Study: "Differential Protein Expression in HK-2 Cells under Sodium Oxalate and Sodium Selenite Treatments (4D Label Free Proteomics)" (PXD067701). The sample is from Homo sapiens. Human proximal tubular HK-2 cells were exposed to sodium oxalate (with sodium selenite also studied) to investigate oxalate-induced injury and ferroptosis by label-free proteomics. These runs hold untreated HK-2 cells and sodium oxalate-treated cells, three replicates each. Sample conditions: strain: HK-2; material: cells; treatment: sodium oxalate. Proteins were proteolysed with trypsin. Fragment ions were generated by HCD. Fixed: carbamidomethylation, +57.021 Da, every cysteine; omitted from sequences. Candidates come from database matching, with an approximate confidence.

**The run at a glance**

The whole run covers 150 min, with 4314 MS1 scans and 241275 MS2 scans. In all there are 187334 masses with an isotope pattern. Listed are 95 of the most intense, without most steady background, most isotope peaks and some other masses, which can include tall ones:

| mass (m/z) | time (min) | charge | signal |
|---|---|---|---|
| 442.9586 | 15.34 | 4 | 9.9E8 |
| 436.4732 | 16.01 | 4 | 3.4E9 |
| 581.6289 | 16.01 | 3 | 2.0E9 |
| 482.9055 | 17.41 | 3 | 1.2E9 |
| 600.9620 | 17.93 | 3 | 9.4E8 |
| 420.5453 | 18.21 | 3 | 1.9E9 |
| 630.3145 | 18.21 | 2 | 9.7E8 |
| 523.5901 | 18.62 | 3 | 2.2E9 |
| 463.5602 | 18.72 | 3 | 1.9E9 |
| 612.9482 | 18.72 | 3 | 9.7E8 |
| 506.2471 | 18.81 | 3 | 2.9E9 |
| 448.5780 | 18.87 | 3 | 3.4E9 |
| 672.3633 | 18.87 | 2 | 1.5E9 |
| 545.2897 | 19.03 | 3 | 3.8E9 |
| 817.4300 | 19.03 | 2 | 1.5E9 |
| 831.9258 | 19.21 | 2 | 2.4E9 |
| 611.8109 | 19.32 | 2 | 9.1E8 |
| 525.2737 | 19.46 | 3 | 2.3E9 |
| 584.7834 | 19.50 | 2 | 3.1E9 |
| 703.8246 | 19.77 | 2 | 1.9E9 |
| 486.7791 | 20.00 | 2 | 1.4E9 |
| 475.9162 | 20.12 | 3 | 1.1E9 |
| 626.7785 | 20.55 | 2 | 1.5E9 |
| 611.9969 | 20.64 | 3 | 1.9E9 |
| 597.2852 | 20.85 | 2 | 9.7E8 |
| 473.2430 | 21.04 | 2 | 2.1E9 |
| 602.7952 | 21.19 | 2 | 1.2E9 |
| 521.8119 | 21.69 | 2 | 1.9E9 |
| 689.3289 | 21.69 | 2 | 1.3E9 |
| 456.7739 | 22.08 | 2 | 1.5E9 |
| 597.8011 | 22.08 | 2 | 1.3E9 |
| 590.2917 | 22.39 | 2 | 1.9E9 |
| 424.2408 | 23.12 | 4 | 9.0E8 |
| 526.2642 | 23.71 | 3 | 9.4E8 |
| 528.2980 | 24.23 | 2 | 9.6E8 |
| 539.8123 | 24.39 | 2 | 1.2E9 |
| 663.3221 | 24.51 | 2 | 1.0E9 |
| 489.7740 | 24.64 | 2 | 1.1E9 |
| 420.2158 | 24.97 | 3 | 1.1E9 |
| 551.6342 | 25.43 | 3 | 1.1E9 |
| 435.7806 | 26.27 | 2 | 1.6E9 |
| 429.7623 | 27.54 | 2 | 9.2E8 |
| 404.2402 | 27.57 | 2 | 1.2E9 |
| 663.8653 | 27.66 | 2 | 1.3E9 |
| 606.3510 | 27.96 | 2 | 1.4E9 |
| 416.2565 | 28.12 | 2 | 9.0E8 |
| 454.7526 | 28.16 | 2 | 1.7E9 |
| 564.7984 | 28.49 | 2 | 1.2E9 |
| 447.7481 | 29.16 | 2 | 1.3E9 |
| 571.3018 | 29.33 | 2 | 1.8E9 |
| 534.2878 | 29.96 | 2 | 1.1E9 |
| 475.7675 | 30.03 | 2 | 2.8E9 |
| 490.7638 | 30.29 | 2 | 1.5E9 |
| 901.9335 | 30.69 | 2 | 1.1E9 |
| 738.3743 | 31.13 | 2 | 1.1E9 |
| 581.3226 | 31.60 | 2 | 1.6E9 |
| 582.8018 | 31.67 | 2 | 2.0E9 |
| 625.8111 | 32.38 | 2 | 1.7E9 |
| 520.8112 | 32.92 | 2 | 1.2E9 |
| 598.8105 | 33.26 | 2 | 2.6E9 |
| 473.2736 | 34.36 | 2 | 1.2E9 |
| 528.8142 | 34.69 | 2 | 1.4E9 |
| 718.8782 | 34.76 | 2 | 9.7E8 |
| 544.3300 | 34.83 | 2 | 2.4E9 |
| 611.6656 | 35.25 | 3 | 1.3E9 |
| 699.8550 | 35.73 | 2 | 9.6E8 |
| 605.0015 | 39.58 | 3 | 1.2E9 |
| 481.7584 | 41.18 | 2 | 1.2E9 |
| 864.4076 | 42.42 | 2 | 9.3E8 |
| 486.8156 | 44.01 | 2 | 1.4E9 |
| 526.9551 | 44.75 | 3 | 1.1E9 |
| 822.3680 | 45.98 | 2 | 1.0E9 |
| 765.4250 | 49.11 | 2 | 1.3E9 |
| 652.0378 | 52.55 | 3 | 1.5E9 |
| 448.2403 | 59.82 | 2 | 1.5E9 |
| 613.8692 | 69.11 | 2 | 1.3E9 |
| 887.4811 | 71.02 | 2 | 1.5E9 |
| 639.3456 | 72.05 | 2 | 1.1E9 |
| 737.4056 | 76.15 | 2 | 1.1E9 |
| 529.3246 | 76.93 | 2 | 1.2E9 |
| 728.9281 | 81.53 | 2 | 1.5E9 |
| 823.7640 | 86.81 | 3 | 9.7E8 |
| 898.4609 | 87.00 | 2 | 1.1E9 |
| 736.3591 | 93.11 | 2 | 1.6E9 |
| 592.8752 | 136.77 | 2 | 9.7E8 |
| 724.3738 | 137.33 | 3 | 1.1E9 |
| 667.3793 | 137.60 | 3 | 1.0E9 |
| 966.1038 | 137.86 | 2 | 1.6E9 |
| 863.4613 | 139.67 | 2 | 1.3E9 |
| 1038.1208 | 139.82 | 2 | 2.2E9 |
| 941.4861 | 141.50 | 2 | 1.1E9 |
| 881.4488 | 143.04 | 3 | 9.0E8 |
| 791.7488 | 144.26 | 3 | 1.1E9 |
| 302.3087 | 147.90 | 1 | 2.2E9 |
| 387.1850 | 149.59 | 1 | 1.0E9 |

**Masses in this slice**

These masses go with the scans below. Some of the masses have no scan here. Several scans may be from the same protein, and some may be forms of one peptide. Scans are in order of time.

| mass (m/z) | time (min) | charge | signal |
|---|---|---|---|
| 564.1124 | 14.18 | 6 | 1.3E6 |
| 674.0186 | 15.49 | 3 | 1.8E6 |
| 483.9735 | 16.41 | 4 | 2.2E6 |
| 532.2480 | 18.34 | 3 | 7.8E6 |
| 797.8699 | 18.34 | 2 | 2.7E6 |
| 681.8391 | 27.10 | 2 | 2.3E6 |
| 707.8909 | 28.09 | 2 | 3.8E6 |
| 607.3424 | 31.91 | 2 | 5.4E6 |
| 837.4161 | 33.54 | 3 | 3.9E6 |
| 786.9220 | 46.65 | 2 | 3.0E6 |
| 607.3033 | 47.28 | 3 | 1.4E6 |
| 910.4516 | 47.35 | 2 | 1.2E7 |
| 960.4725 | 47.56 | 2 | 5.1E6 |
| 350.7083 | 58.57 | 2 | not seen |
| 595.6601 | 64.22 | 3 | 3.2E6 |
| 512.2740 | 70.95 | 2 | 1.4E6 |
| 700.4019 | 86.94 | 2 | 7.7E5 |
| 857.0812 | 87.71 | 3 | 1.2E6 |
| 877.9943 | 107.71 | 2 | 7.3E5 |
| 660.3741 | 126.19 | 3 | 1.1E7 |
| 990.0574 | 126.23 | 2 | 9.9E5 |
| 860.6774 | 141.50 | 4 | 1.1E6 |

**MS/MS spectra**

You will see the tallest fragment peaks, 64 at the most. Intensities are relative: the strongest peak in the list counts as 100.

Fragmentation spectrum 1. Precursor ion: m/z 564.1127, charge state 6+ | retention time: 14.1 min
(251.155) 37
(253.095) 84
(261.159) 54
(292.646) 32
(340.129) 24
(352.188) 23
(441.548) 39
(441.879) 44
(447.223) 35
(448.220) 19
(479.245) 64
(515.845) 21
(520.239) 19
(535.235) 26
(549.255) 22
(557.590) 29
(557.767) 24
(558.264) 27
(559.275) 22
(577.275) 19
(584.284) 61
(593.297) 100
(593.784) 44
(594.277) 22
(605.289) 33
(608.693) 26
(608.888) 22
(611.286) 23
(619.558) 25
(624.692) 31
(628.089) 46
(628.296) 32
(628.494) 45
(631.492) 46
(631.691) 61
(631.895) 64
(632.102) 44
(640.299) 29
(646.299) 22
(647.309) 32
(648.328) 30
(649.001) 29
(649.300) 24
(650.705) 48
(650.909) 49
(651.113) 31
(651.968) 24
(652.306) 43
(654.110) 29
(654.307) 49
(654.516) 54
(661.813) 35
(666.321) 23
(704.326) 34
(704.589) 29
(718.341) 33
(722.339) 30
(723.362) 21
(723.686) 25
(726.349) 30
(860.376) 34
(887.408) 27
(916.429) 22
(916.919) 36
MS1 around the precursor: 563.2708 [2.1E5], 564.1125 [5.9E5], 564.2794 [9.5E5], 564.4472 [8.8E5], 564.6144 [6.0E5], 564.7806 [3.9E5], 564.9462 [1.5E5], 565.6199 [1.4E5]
Best match: IIDHSHSDGLHTIHEHDLHAAAHNHHGENK
Est. probability: 0.60
Fragment annotation: y13^3+ 479.245 | y5 584.284 | y2 261.159 | y12^3+ iso1 441.879 | y17^3+ iso1 652.306 | y12^3+ 441.548 | y12^2+ 661.813 | y4 447.223 | y6-NH3 704.326 | y5^2+ 292.646 | b12-H2O^2+ 648.328 | y10^2+ iso1 558.264 | b8-H2O 887.408 | y17^3+ 651.968 | y10^2+ 557.767 | b6^2+ 352.188 | y10-NH3^2+ 549.255 | y19^3+ 723.362

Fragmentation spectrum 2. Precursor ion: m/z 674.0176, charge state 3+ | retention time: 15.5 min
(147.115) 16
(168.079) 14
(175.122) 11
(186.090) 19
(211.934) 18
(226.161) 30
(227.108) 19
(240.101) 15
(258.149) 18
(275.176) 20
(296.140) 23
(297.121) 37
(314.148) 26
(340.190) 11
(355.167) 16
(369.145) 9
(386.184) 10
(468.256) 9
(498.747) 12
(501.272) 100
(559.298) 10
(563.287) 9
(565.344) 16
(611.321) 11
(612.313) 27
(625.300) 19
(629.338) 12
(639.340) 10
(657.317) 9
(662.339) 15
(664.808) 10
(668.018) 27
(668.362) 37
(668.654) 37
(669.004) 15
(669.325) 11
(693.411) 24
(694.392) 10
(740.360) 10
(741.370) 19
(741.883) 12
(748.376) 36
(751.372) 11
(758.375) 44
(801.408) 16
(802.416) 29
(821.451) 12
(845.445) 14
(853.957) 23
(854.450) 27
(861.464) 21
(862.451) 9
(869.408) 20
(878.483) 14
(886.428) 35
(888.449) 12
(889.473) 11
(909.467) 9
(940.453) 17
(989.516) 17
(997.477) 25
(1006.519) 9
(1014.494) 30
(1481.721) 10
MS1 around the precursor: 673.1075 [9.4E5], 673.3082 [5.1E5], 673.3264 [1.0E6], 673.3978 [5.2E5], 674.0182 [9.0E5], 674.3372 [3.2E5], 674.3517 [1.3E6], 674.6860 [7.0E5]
Best match: QGQPKPELQQQEQPEQK
Est. probability: 0.99
Fragment annotation: y4 501.272 | y6 758.375 | b3-NH3 297.121 | b7-NH3 748.376 | y7 886.428 | y8 1014.494 | precursor-H2O^3+ 668.018 | y5-NH3 612.313 | b3 314.148 | y8-NH3 997.477 | y14^2+ 853.957 | b3-H2O 296.140 | b8-NH3 861.464 | y2 275.176 | y7-NH3 869.408 | y12^2+ 741.370 | b2 186.090 | y2-NH3 258.149 | b9-NH3 989.516 | int. PKPEL 565.344 | y1 147.115 | int. EQP 355.167 | y14-NH3^2+ 845.445 | b8 878.483 | b2-H2O 168.079 | y5 629.338 | y8-H2O^2+ 498.747 | b13-H2O^2+ 751.372 | y5-H2O 611.321 | int. PEL 340.190 | y12 1481.721 | b10-NH3^2+ 559.298 | y6-H2O 740.360 | y15-NH3^2+ 909.467 | b9 1006.519

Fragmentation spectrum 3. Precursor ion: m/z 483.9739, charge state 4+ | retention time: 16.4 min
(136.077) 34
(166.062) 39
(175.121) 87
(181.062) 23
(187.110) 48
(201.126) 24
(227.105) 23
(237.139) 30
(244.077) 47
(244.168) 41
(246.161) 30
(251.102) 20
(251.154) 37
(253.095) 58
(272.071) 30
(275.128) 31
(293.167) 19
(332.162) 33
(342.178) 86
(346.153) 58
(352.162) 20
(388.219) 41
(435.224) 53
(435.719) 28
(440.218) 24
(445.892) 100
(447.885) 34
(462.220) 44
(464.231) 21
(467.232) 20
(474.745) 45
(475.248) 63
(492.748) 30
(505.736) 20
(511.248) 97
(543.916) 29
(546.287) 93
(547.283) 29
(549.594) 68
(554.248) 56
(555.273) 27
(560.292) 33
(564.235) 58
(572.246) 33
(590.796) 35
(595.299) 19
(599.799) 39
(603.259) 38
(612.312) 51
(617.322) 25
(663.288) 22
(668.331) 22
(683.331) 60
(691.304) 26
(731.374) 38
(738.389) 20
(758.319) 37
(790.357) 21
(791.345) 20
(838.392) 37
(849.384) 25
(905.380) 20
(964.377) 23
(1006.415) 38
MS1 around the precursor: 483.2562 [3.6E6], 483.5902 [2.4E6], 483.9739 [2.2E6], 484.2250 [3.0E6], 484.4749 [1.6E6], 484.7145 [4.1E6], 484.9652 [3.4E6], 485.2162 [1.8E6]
Best match: HDVMAHVHTFGHCCPK
Est. probability: 0.99
Fragment annotation: b6^2+ 346.153 | y4 564.235 | b2 253.095 | b5 554.248 | y2 244.168 | y8 1006.415 | y6 758.319 | y9^2+ 572.246 | b6 691.304 | b7 790.357 | y7 905.380 | b3 352.162 | y13^2+ 791.345 | b9-H2O^2+ 505.736

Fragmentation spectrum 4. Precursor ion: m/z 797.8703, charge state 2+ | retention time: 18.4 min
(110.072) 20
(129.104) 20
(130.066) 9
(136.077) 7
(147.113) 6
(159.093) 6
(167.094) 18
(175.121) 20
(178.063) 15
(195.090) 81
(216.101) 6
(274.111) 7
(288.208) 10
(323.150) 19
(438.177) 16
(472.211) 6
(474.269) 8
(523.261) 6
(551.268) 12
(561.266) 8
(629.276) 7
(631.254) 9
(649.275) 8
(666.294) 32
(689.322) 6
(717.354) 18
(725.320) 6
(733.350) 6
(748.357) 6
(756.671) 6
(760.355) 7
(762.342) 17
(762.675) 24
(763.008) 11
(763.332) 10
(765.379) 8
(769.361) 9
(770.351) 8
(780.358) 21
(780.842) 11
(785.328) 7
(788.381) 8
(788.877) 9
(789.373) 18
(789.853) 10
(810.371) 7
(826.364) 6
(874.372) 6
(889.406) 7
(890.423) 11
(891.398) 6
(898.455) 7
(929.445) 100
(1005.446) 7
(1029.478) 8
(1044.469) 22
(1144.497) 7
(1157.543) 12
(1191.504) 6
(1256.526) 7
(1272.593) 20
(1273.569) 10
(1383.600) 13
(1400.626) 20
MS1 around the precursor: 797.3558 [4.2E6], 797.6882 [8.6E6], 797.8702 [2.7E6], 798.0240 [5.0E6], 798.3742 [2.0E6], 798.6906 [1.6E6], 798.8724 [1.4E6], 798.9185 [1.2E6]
Best match: GHQDLDPDNEGELR
Est. probability: 0.99
Fragment annotation: y8 929.445 | b2 195.090 | b6 666.294 | y9 1044.469 | y12 1400.626 | y11 1272.593 | imm(H) 110.072 | y1 175.121 | b3 323.150 | y6 717.354 | a2 167.094 | b4 438.177 | y12-NH3 1383.600 | y10 1157.543 | b5 551.268 | y2 288.208 | b7 763.332 | precursor-H2O^2+ 788.877 | y13^2+ 769.361 | y4 474.269 | b6-NH3 649.275 | y13-H2O^2+ 760.355 | int. QDLD 472.211

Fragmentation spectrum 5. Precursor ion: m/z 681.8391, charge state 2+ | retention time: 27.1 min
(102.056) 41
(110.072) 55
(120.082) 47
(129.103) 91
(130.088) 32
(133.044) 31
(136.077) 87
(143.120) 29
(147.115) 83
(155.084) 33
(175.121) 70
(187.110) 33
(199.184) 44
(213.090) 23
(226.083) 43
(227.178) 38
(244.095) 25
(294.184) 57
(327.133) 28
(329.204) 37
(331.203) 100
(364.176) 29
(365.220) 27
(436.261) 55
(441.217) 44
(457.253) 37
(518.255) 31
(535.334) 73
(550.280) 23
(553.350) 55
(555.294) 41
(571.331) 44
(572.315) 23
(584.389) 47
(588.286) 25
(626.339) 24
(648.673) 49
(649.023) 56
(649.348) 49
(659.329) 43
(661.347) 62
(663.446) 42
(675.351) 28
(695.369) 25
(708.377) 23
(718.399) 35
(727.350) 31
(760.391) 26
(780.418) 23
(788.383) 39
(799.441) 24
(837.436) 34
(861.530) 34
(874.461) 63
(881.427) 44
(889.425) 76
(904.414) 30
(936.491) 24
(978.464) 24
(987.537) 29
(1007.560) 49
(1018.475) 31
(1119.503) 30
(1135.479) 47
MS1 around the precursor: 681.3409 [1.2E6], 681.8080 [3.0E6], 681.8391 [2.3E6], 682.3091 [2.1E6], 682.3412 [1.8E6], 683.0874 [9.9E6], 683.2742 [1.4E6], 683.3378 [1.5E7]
Best match: GGTCLNVGCIPSK
Est. probability: 0.90
Fragment annotation: y3 331.203 | y1-H2O 129.103 | y1 147.115 | y8 874.461 | y6 661.347 | y1-NH3 130.088 | imm(C(cam)) 133.044 | y9 987.537 | y7 760.391

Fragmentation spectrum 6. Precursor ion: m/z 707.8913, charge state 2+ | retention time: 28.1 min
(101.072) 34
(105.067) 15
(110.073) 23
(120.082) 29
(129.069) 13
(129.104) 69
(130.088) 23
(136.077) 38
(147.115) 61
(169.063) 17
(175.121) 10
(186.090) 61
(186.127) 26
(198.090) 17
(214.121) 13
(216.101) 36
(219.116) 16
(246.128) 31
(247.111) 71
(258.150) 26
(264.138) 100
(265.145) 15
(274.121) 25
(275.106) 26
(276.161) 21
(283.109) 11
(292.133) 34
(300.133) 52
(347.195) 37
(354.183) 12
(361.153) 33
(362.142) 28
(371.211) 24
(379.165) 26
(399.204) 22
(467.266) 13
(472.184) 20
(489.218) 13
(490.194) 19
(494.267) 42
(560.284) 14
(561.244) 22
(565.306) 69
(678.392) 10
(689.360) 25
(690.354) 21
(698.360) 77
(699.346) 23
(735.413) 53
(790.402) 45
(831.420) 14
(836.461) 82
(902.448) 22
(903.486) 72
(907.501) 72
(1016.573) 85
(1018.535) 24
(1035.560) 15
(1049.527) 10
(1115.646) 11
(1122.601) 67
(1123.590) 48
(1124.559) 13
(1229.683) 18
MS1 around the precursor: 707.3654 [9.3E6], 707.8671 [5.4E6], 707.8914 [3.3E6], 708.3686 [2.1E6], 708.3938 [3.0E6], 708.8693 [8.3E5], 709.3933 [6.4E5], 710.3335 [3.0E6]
Best match: GQNVLLTENAEVK
Est. probability: 0.98
Fragment annotation: y9 1016.573 | y8 903.486 | y1-H2O 129.104 | y1 147.115 | b2 186.090 | b3 300.133 | y7 790.402 | imm(Q) 101.072 | y6 689.360 | a4 371.211 | y1-NH3 130.088 | b4 399.204 | y11 1229.683 | b2-NH3 169.063 | y10 1115.646 | b3-NH3 283.109

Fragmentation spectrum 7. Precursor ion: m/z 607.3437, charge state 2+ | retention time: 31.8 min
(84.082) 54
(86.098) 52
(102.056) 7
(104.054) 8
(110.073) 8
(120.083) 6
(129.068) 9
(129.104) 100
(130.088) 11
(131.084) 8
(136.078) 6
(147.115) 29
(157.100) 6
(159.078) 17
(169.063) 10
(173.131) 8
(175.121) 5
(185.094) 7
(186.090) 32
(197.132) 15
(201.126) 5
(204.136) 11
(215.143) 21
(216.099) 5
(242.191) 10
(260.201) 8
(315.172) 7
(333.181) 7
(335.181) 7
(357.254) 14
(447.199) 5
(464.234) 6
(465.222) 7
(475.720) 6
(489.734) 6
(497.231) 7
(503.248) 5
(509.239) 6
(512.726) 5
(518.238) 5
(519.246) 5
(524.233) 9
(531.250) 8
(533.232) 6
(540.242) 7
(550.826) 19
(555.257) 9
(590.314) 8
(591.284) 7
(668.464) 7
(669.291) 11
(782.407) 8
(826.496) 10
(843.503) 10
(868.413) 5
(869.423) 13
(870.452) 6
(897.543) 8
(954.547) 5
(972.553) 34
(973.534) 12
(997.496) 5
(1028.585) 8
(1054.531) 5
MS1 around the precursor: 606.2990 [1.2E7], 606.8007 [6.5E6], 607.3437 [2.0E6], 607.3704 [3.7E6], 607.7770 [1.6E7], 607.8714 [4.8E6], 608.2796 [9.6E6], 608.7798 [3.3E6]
Best match: GQMAGTPITPLK
Est. probability: 0.99
Fragment annotation: y1-H2O 129.104 | imm(K-NH3) 84.082 | imm(L/I) 86.098 | b2 186.090 | y1 147.115 | y3 357.254 | y1-NH3 130.088 | y2-H2O 242.191 | b2-NH3 169.063 | y2 260.201 | y9 897.543 | imm(M) 104.054 | y10 1028.585

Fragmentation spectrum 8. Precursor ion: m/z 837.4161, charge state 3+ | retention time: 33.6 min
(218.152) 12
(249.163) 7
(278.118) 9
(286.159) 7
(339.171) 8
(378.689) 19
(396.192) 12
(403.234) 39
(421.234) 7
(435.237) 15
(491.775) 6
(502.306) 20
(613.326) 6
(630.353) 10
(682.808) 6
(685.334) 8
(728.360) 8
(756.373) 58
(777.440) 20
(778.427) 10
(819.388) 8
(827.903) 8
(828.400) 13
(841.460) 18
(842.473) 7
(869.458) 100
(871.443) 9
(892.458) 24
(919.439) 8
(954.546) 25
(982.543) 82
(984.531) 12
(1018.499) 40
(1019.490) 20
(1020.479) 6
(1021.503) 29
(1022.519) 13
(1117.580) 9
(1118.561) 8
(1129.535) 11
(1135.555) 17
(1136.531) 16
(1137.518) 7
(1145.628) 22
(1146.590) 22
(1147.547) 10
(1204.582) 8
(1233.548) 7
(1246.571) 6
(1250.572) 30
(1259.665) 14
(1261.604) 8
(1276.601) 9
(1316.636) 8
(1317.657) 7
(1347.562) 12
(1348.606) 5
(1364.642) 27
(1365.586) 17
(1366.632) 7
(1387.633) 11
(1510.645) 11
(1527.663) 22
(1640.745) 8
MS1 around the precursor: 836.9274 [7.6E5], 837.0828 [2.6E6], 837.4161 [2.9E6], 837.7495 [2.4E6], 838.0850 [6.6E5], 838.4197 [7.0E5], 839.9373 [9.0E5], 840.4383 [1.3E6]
Best match: WLVEYGRNQDFM[+15.9949]NVYYQIR
Est. probability: 0.60
Fragment annotation: b8 1018.499 | y10 1364.642 | b9 1146.590 | y6 841.460 | b9-NH3 1129.535 | b10 1261.604 | y6^2+ 421.234 | y10^2+ 682.808

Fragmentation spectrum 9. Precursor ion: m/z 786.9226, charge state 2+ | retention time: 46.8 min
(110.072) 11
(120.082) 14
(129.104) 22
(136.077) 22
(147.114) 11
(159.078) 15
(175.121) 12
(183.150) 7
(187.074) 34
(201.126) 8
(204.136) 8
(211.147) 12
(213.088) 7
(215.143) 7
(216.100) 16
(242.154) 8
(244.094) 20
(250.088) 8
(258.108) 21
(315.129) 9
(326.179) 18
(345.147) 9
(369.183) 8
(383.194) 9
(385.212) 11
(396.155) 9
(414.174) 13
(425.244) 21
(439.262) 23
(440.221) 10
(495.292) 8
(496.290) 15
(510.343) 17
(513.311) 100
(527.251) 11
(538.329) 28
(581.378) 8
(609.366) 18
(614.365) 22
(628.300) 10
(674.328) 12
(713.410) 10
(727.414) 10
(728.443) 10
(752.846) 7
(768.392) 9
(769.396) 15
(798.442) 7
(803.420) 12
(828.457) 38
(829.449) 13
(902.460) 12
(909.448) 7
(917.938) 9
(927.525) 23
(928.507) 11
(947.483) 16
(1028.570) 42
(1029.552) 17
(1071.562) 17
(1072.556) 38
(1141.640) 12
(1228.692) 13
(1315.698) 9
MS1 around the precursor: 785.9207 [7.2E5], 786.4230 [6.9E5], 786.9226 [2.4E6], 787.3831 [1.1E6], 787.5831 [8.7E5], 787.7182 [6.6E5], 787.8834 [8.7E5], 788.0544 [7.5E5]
Best match: DAASSLTVDVTPPTAK
Est. probability: 0.99
Fragment annotation: y5 513.311 | y10 1028.570 | y8 828.457 | b2 187.074 | y9 927.525 | y1-H2O 129.104 | y6 614.365 | b3 258.108 | a2 159.078 | y5-NH3 496.290 | y12 1228.692 | b5-H2O 414.174 | y11 1141.640 | b6-H2O 527.251 | y1 147.114 | b7-H2O 628.300 | y7 713.410 | y13 1315.698 | b4 345.147 | y5-H2O 495.292 | y2-NH3 201.126

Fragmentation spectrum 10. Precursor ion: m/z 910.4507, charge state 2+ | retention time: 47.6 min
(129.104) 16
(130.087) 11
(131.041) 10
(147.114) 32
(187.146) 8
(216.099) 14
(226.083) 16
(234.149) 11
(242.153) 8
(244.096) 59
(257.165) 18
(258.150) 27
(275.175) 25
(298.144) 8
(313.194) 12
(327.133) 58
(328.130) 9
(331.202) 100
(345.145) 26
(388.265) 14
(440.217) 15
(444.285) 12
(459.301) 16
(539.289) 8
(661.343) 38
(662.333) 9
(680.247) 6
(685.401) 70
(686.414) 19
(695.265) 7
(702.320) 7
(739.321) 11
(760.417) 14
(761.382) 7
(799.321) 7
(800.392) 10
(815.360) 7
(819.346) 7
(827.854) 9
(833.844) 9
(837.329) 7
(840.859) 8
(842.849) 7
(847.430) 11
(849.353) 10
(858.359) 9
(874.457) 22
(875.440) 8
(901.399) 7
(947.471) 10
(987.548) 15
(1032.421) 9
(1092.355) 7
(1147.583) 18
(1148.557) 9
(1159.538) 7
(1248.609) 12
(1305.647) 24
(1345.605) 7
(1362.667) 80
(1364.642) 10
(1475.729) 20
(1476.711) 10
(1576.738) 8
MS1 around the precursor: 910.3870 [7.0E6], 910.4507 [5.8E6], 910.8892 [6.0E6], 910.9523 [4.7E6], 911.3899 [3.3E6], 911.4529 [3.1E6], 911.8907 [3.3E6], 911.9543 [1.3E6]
Compared with scan 5, this peptide measures about 457.22 Da heavier. Recurring here: that scan's y1, y3, y6, y8 and y9.
Best match: NETLGGTCLNVGCIPSK
Est. probability: 0.99
Fragment annotation: y3 331.202 | y13 1362.667 | b2 244.096 | b3-H2O 327.133 | y6 661.343 | y1 147.114 | b3 345.145 | y12 1305.647 | y8 874.457 | y10 1147.583 | y1-H2O 129.104 | b2-H2O 226.083 | y9 987.548 | b4-H2O 440.217 | a2 216.099 | y7 760.417 | y4 444.285 | y3-H2O 313.194 | y11 1248.609 | y1-NH3 130.087 | y2 234.149

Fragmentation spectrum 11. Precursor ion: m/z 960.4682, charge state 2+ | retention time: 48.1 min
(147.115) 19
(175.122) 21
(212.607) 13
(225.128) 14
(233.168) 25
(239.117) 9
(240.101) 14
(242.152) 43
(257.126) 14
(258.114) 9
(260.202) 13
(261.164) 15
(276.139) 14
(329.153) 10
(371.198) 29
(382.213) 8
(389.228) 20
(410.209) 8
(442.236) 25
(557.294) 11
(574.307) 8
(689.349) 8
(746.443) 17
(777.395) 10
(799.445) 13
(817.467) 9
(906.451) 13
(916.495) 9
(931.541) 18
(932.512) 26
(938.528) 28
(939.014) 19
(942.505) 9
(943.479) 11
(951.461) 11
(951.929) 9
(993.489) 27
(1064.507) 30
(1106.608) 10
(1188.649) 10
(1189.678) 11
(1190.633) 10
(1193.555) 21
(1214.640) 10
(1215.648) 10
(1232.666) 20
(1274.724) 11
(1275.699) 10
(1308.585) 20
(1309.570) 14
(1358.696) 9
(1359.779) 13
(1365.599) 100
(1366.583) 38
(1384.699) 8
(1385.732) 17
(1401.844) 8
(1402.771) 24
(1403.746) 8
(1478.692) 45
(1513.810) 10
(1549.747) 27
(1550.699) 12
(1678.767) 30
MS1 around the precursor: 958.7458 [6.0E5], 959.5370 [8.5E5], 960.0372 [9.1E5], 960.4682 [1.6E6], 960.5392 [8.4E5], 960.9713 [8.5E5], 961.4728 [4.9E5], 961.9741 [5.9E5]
Best match: LQEALGDEASECSELLR
Est. probability: 0.99
Fragment annotation: y12 1365.599 | y13 1478.692 | b2 242.152 | y9 1064.507 | y15 1678.767 | b3 371.198 | y8 993.489 | y14 1549.747 | b4 442.236 | y1 175.122 | y10 1193.555 | y11 1308.585 | b2-NH3 225.128 | y7 906.451 | precursor-H2O^2+ 951.461 | y6 777.395 | precursor-NH3^2+ 951.929

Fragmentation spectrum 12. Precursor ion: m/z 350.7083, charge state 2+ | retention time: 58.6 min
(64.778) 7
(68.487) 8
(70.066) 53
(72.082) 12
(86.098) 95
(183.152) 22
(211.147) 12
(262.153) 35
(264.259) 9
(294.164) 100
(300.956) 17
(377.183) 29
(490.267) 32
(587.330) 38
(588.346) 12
Best match: IPSAQGK
Est. probability: 0.85
Fragment annotation: y6^2+ 294.164 | imm(L/I) 86.098 | imm(P) 70.066 | y5 490.267 | a2 183.152 | b2 211.147

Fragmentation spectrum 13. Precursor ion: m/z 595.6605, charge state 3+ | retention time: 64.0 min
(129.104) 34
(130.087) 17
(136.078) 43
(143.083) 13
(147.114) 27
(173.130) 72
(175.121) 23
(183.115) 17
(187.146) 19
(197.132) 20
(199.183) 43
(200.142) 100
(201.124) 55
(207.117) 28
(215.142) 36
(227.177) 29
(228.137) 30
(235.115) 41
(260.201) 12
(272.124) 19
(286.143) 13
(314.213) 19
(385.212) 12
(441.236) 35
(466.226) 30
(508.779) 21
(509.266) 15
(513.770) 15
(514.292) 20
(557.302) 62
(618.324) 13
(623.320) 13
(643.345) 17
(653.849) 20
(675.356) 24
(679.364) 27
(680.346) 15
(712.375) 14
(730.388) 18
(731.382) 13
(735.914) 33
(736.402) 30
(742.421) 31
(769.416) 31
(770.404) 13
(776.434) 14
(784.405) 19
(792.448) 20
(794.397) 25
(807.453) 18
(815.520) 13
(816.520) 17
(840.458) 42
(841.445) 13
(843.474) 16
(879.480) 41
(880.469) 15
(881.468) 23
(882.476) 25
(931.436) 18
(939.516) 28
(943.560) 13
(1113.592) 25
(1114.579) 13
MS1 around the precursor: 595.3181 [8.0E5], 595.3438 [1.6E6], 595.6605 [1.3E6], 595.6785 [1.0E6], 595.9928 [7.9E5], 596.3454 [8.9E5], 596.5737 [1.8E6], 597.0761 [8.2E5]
Best match: NIYAIGDVVAGPM[+15.9949]LAHK
Est. probability: 0.55
Fragment annotation: a2 200.142 | b5-H2O 557.302 | imm(Y) 136.078 | y8 840.458 | y1-H2O 129.104 | y7 769.416 | b2 228.137 | y9 939.516 | y1 147.114 | y13-NH3^2+ 653.849 | y1-NH3 130.087 | y6 712.375 | y15-H2O^2+ 770.404 | int. IGD 286.143 | y7^2+ 385.212

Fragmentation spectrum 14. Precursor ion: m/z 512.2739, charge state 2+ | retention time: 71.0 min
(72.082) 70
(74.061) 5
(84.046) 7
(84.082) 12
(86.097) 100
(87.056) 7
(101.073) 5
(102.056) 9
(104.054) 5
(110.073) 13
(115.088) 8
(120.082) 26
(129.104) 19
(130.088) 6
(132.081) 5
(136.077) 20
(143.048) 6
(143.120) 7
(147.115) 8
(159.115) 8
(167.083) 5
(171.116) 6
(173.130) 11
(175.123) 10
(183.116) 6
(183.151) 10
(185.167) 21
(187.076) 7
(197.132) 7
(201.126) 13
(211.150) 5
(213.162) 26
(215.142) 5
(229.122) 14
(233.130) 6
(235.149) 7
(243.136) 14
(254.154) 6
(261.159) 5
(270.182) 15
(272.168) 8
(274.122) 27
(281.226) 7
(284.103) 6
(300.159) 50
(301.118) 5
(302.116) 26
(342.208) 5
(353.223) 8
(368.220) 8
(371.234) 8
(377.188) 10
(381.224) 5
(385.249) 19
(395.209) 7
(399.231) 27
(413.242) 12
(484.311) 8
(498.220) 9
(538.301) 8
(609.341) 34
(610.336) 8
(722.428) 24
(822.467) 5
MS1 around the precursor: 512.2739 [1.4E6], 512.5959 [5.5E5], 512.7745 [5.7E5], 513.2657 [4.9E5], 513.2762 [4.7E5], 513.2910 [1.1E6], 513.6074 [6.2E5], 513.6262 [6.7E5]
Best match: DWIAYISR
Est. probability: 0.55
Fragment annotation: imm(L/I) 86.097 | y5 609.341 | a2 274.122 | b2 302.116 | y6 722.428 | imm(Y) 136.077 | y4 538.301 | b2-H2O 284.103

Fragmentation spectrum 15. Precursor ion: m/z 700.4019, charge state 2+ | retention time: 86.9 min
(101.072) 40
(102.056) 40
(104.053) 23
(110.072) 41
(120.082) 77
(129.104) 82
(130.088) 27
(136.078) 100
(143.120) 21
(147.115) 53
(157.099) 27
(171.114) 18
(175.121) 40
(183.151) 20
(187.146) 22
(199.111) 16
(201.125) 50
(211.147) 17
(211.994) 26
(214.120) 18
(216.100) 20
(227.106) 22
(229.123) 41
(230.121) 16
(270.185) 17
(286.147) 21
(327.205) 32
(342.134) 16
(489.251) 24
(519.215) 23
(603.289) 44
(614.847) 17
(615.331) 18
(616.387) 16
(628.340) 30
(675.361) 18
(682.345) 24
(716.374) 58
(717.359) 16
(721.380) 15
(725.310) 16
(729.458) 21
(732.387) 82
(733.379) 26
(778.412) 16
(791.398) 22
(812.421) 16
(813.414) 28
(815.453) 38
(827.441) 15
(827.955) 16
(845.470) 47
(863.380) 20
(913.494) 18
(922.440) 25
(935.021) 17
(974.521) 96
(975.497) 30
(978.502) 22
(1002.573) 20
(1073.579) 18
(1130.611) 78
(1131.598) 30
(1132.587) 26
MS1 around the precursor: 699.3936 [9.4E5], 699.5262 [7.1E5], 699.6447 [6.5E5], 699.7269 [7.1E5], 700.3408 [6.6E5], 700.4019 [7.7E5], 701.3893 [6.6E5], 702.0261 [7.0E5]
Best match: GVIGVELGSVWQR
Est. probability: 0.99
Fragment annotation: y8 974.521 | a2 129.104 | y6 732.387 | y10 1130.611 | y7 845.470 | imm(E) 102.056 | imm(Q) 101.072 | y1 175.121 | b4 327.205 | b2 157.099 | y3 489.251 | y2-NH3 286.147 | y5 675.361 | y9 1073.579 | b3 270.185

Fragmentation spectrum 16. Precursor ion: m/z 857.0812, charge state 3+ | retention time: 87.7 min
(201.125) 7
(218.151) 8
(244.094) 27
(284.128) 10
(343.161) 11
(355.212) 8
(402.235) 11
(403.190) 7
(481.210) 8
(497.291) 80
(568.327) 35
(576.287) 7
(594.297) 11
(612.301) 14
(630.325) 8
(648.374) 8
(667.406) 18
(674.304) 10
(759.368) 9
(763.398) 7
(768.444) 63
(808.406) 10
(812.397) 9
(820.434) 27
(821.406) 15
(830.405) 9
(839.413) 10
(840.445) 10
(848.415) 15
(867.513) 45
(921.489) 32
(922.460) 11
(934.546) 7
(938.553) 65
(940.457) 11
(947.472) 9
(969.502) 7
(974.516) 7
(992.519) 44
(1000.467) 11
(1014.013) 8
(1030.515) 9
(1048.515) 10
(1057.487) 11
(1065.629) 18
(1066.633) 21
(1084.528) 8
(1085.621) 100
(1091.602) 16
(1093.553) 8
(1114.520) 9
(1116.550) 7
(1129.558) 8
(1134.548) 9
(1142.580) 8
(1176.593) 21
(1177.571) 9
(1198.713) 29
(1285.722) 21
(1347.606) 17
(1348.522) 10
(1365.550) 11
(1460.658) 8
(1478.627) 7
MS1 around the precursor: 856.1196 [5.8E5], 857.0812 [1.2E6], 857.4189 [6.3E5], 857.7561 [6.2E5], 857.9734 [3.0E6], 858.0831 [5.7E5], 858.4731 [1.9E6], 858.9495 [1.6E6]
Best match: DSVTCAGFSHDSTLVATGDMSGLLK
Est. probability: 0.90
Fragment annotation: y10 992.519 | y9 921.489 | y8 820.434 | y11 1091.602 | b13 1365.550 | b3-H2O 284.128 | y22^2+ 1134.548 | y6 648.374 | y7 763.398 | b4 403.190 | b14 1478.627 | y10-H2O 974.516
Probable second peptide in the scan: SSGPTSLFAVTVAPPGAR/2 at m/z 857.97, with y5 497.291 | y6 568.327 | y8 768.444 | y9 867.513 | y10 938.553 | y11 1085.621 | y12 1198.713

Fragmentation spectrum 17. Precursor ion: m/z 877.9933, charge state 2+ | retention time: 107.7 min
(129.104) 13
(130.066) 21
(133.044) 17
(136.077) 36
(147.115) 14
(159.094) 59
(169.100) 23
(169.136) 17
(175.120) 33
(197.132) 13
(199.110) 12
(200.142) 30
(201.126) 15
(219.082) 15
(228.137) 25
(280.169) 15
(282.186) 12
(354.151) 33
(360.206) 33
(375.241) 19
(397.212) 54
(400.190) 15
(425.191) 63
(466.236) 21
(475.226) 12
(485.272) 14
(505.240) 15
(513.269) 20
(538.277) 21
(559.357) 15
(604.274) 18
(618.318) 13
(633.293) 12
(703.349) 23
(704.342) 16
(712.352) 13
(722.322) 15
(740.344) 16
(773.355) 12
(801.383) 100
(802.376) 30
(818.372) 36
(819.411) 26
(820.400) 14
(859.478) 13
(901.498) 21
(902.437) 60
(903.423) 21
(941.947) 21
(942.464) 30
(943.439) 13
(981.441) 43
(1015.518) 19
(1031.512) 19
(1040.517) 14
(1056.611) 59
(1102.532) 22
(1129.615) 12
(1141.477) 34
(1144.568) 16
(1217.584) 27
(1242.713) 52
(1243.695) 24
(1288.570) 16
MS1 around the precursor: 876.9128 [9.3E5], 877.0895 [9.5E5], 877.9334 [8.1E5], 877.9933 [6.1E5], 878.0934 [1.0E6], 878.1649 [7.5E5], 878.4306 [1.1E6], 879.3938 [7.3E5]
Best match: TPSNLWGGQGLLGVSIR
Est. probability: 0.55
Fragment annotation: y11 1056.611 | imm(W) 159.094 | y12 1242.713 | b10-NH3 981.441 | y1 175.120 | b5 513.269 | y3 375.241 | b4 400.190 | b2 199.110

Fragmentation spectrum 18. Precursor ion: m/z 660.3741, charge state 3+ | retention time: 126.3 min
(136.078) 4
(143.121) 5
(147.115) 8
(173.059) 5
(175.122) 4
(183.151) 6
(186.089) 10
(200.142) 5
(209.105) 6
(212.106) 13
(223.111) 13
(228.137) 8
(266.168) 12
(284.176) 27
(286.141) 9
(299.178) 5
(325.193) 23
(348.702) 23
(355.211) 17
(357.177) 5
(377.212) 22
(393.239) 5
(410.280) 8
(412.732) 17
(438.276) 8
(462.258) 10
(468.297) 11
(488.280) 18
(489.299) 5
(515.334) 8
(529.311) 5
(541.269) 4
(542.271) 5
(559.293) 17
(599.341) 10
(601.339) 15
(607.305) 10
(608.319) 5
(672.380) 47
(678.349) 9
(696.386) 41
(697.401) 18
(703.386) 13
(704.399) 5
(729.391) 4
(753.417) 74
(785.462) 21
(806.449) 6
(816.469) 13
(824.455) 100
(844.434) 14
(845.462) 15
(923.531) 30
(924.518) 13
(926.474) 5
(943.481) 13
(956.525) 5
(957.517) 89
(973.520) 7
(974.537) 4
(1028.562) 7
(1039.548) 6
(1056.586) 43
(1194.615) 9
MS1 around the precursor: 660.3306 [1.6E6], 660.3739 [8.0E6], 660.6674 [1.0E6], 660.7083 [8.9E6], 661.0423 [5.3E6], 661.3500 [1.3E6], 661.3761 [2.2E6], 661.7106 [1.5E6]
Best match: IPNIYAIGDVVAGPMLAHK
Est. probability: 0.95
Fragment annotation: y8 824.455 | b9 957.517 | y7 753.417 | b6 672.380 | b10 1056.586 | y6 696.386 | y9 923.531 | y2 284.176 | b3 325.193 | y6^2+ 348.702 | y7^2+ 377.212 | b7 785.462 | y3 355.211 | int. PNIYA 559.293 | y8^2+ 412.732 | b5 601.339 | y18-H2O^2+ 924.518 | int. PN 212.106 | y4 468.297 | y5 599.341 | y9^2+ 462.258 | b4 438.276 | y1 147.115 | a4 410.280 | int. NI 228.137 | int. AH 209.105 | b10-NH3 1039.548 | a2 183.151 | int. GD 173.059 | int. NI-CO 200.142 | imm(Y) 136.078

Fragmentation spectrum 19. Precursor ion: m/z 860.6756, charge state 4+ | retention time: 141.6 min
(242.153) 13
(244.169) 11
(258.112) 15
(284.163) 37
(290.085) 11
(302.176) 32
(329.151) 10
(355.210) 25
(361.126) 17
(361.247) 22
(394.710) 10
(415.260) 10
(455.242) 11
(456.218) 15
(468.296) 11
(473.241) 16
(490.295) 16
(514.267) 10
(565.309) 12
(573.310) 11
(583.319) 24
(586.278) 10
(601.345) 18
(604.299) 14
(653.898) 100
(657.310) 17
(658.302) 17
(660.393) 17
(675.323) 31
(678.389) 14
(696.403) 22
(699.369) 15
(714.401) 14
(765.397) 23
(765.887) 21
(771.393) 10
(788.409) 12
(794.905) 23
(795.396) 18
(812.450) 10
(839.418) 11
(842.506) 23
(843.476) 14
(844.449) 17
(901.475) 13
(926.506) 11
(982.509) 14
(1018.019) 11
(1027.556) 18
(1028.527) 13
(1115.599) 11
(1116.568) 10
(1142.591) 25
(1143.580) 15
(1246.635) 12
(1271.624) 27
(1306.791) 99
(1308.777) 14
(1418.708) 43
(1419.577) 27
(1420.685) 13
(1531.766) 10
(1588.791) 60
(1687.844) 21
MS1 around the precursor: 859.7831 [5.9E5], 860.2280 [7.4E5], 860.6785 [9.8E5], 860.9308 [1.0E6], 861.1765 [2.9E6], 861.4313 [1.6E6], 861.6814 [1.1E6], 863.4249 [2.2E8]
Best match: QSSAVMALQEACEAYLVGLFEDTNLCAIHAK
Est. probability: 0.99
Fragment annotation: y14 1588.791 | y25^2+ 1418.708 | b7 675.323 | y11 1271.624 | y10 1142.591 | y3 355.210 | y14^2+ 794.905 | y15 1687.844 | y9 1027.556 | b7-H2O 657.310 | b7-NH3 658.302 | y15^2+ 844.449 | b5 473.241 | y6 699.369 | b5-NH3 456.218 | y17^2+ 982.509 | b8 788.409 | y4 468.296 | y8-NH3^2+ 455.242 | y8 926.506 | y18^2+ 1018.019 | y9^2+ 514.267 | b6-H2O 586.278 | int. QEA 329.151 | y13 1531.766 | y7 812.450

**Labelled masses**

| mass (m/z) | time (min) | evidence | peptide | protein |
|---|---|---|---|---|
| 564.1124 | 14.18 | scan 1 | IIDHSHSDGLHTIHEHDLHAAAHNHHGENK (uncertain) | SLC39A10, if the peptide is right |
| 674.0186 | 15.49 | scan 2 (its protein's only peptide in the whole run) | QGQPKPELQQQEQPEQK | ZFHX3 (rests on one peptide) |
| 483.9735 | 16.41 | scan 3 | HDVMAHVHTFGHCCPK | ADSL |
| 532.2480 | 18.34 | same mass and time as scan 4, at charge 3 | GHQDLDPDNEGELR | SLC39A10 |
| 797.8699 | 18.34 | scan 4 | GHQDLDPDNEGELR | SLC39A10 |
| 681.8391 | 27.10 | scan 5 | GGTCLNVGCIPSK | DLD |
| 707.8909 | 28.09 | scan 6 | GQNVLLTENAEVK | MAP4K4 (or a close relative) |
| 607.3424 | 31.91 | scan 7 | GQMAGTPITPLK | GORASP2 |
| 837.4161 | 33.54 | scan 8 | WLVEYGRNQDFM[+15.9949]NVYYQIR (uncertain) | EXOC7, if the peptide is right |
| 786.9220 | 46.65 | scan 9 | DAASSLTVDVTPPTAK | GORASP2 |
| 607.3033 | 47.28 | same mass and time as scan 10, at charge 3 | NETLGGTCLNVGCIPSK | DLD |
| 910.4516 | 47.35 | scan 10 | NETLGGTCLNVGCIPSK | DLD |
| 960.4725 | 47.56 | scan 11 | LQEALGDEASECSELLR | TBC1D2 |
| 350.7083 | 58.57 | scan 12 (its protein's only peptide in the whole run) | IPSAQGK | OR1G1 (rests on one peptide) |
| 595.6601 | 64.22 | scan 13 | NIYAIGDVVAGPM[+15.9949]LAHK (uncertain) | DLD, if the peptide is right |
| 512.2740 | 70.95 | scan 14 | DWIAYISR (uncertain) | MAP4K4, if the peptide is right |
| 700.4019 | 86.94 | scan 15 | GVIGVELGSVWQR | DLD |
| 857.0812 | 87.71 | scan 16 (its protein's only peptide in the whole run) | DSVTCAGFSHDSTLVATGDMSGLLK | AAMP (rests on one peptide) |
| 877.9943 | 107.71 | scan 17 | TPSNLWGGQGLLGVSIR (uncertain) | GORASP2, if the peptide is right |
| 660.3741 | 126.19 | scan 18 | IPNIYAIGDVVAGPMLAHK | DLD |
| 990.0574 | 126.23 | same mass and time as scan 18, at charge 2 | IPNIYAIGDVVAGPMLAHK | DLD |
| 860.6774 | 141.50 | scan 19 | QSSAVMALQEACEAYLVGLFEDTNLCAIHAK | H3C1 |

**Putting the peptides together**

- Scans 5, 10, 15 and 18: 4 peptides of Dihydrolipoyl dehydrogenase, mitochondrial (DLD, P09622). These scans cover residues 73-89, 222-234 and 347-365 of its 509 residues. Scan 13 may belong here too.
- Scans 7 and 9: 2 peptides of Golgi reassembly-stacking protein 2 (GORASP2, Q9H8Y8). These scans cover residues 217-228 and 405-420 of its 452 residues. Scan 17 may belong here too.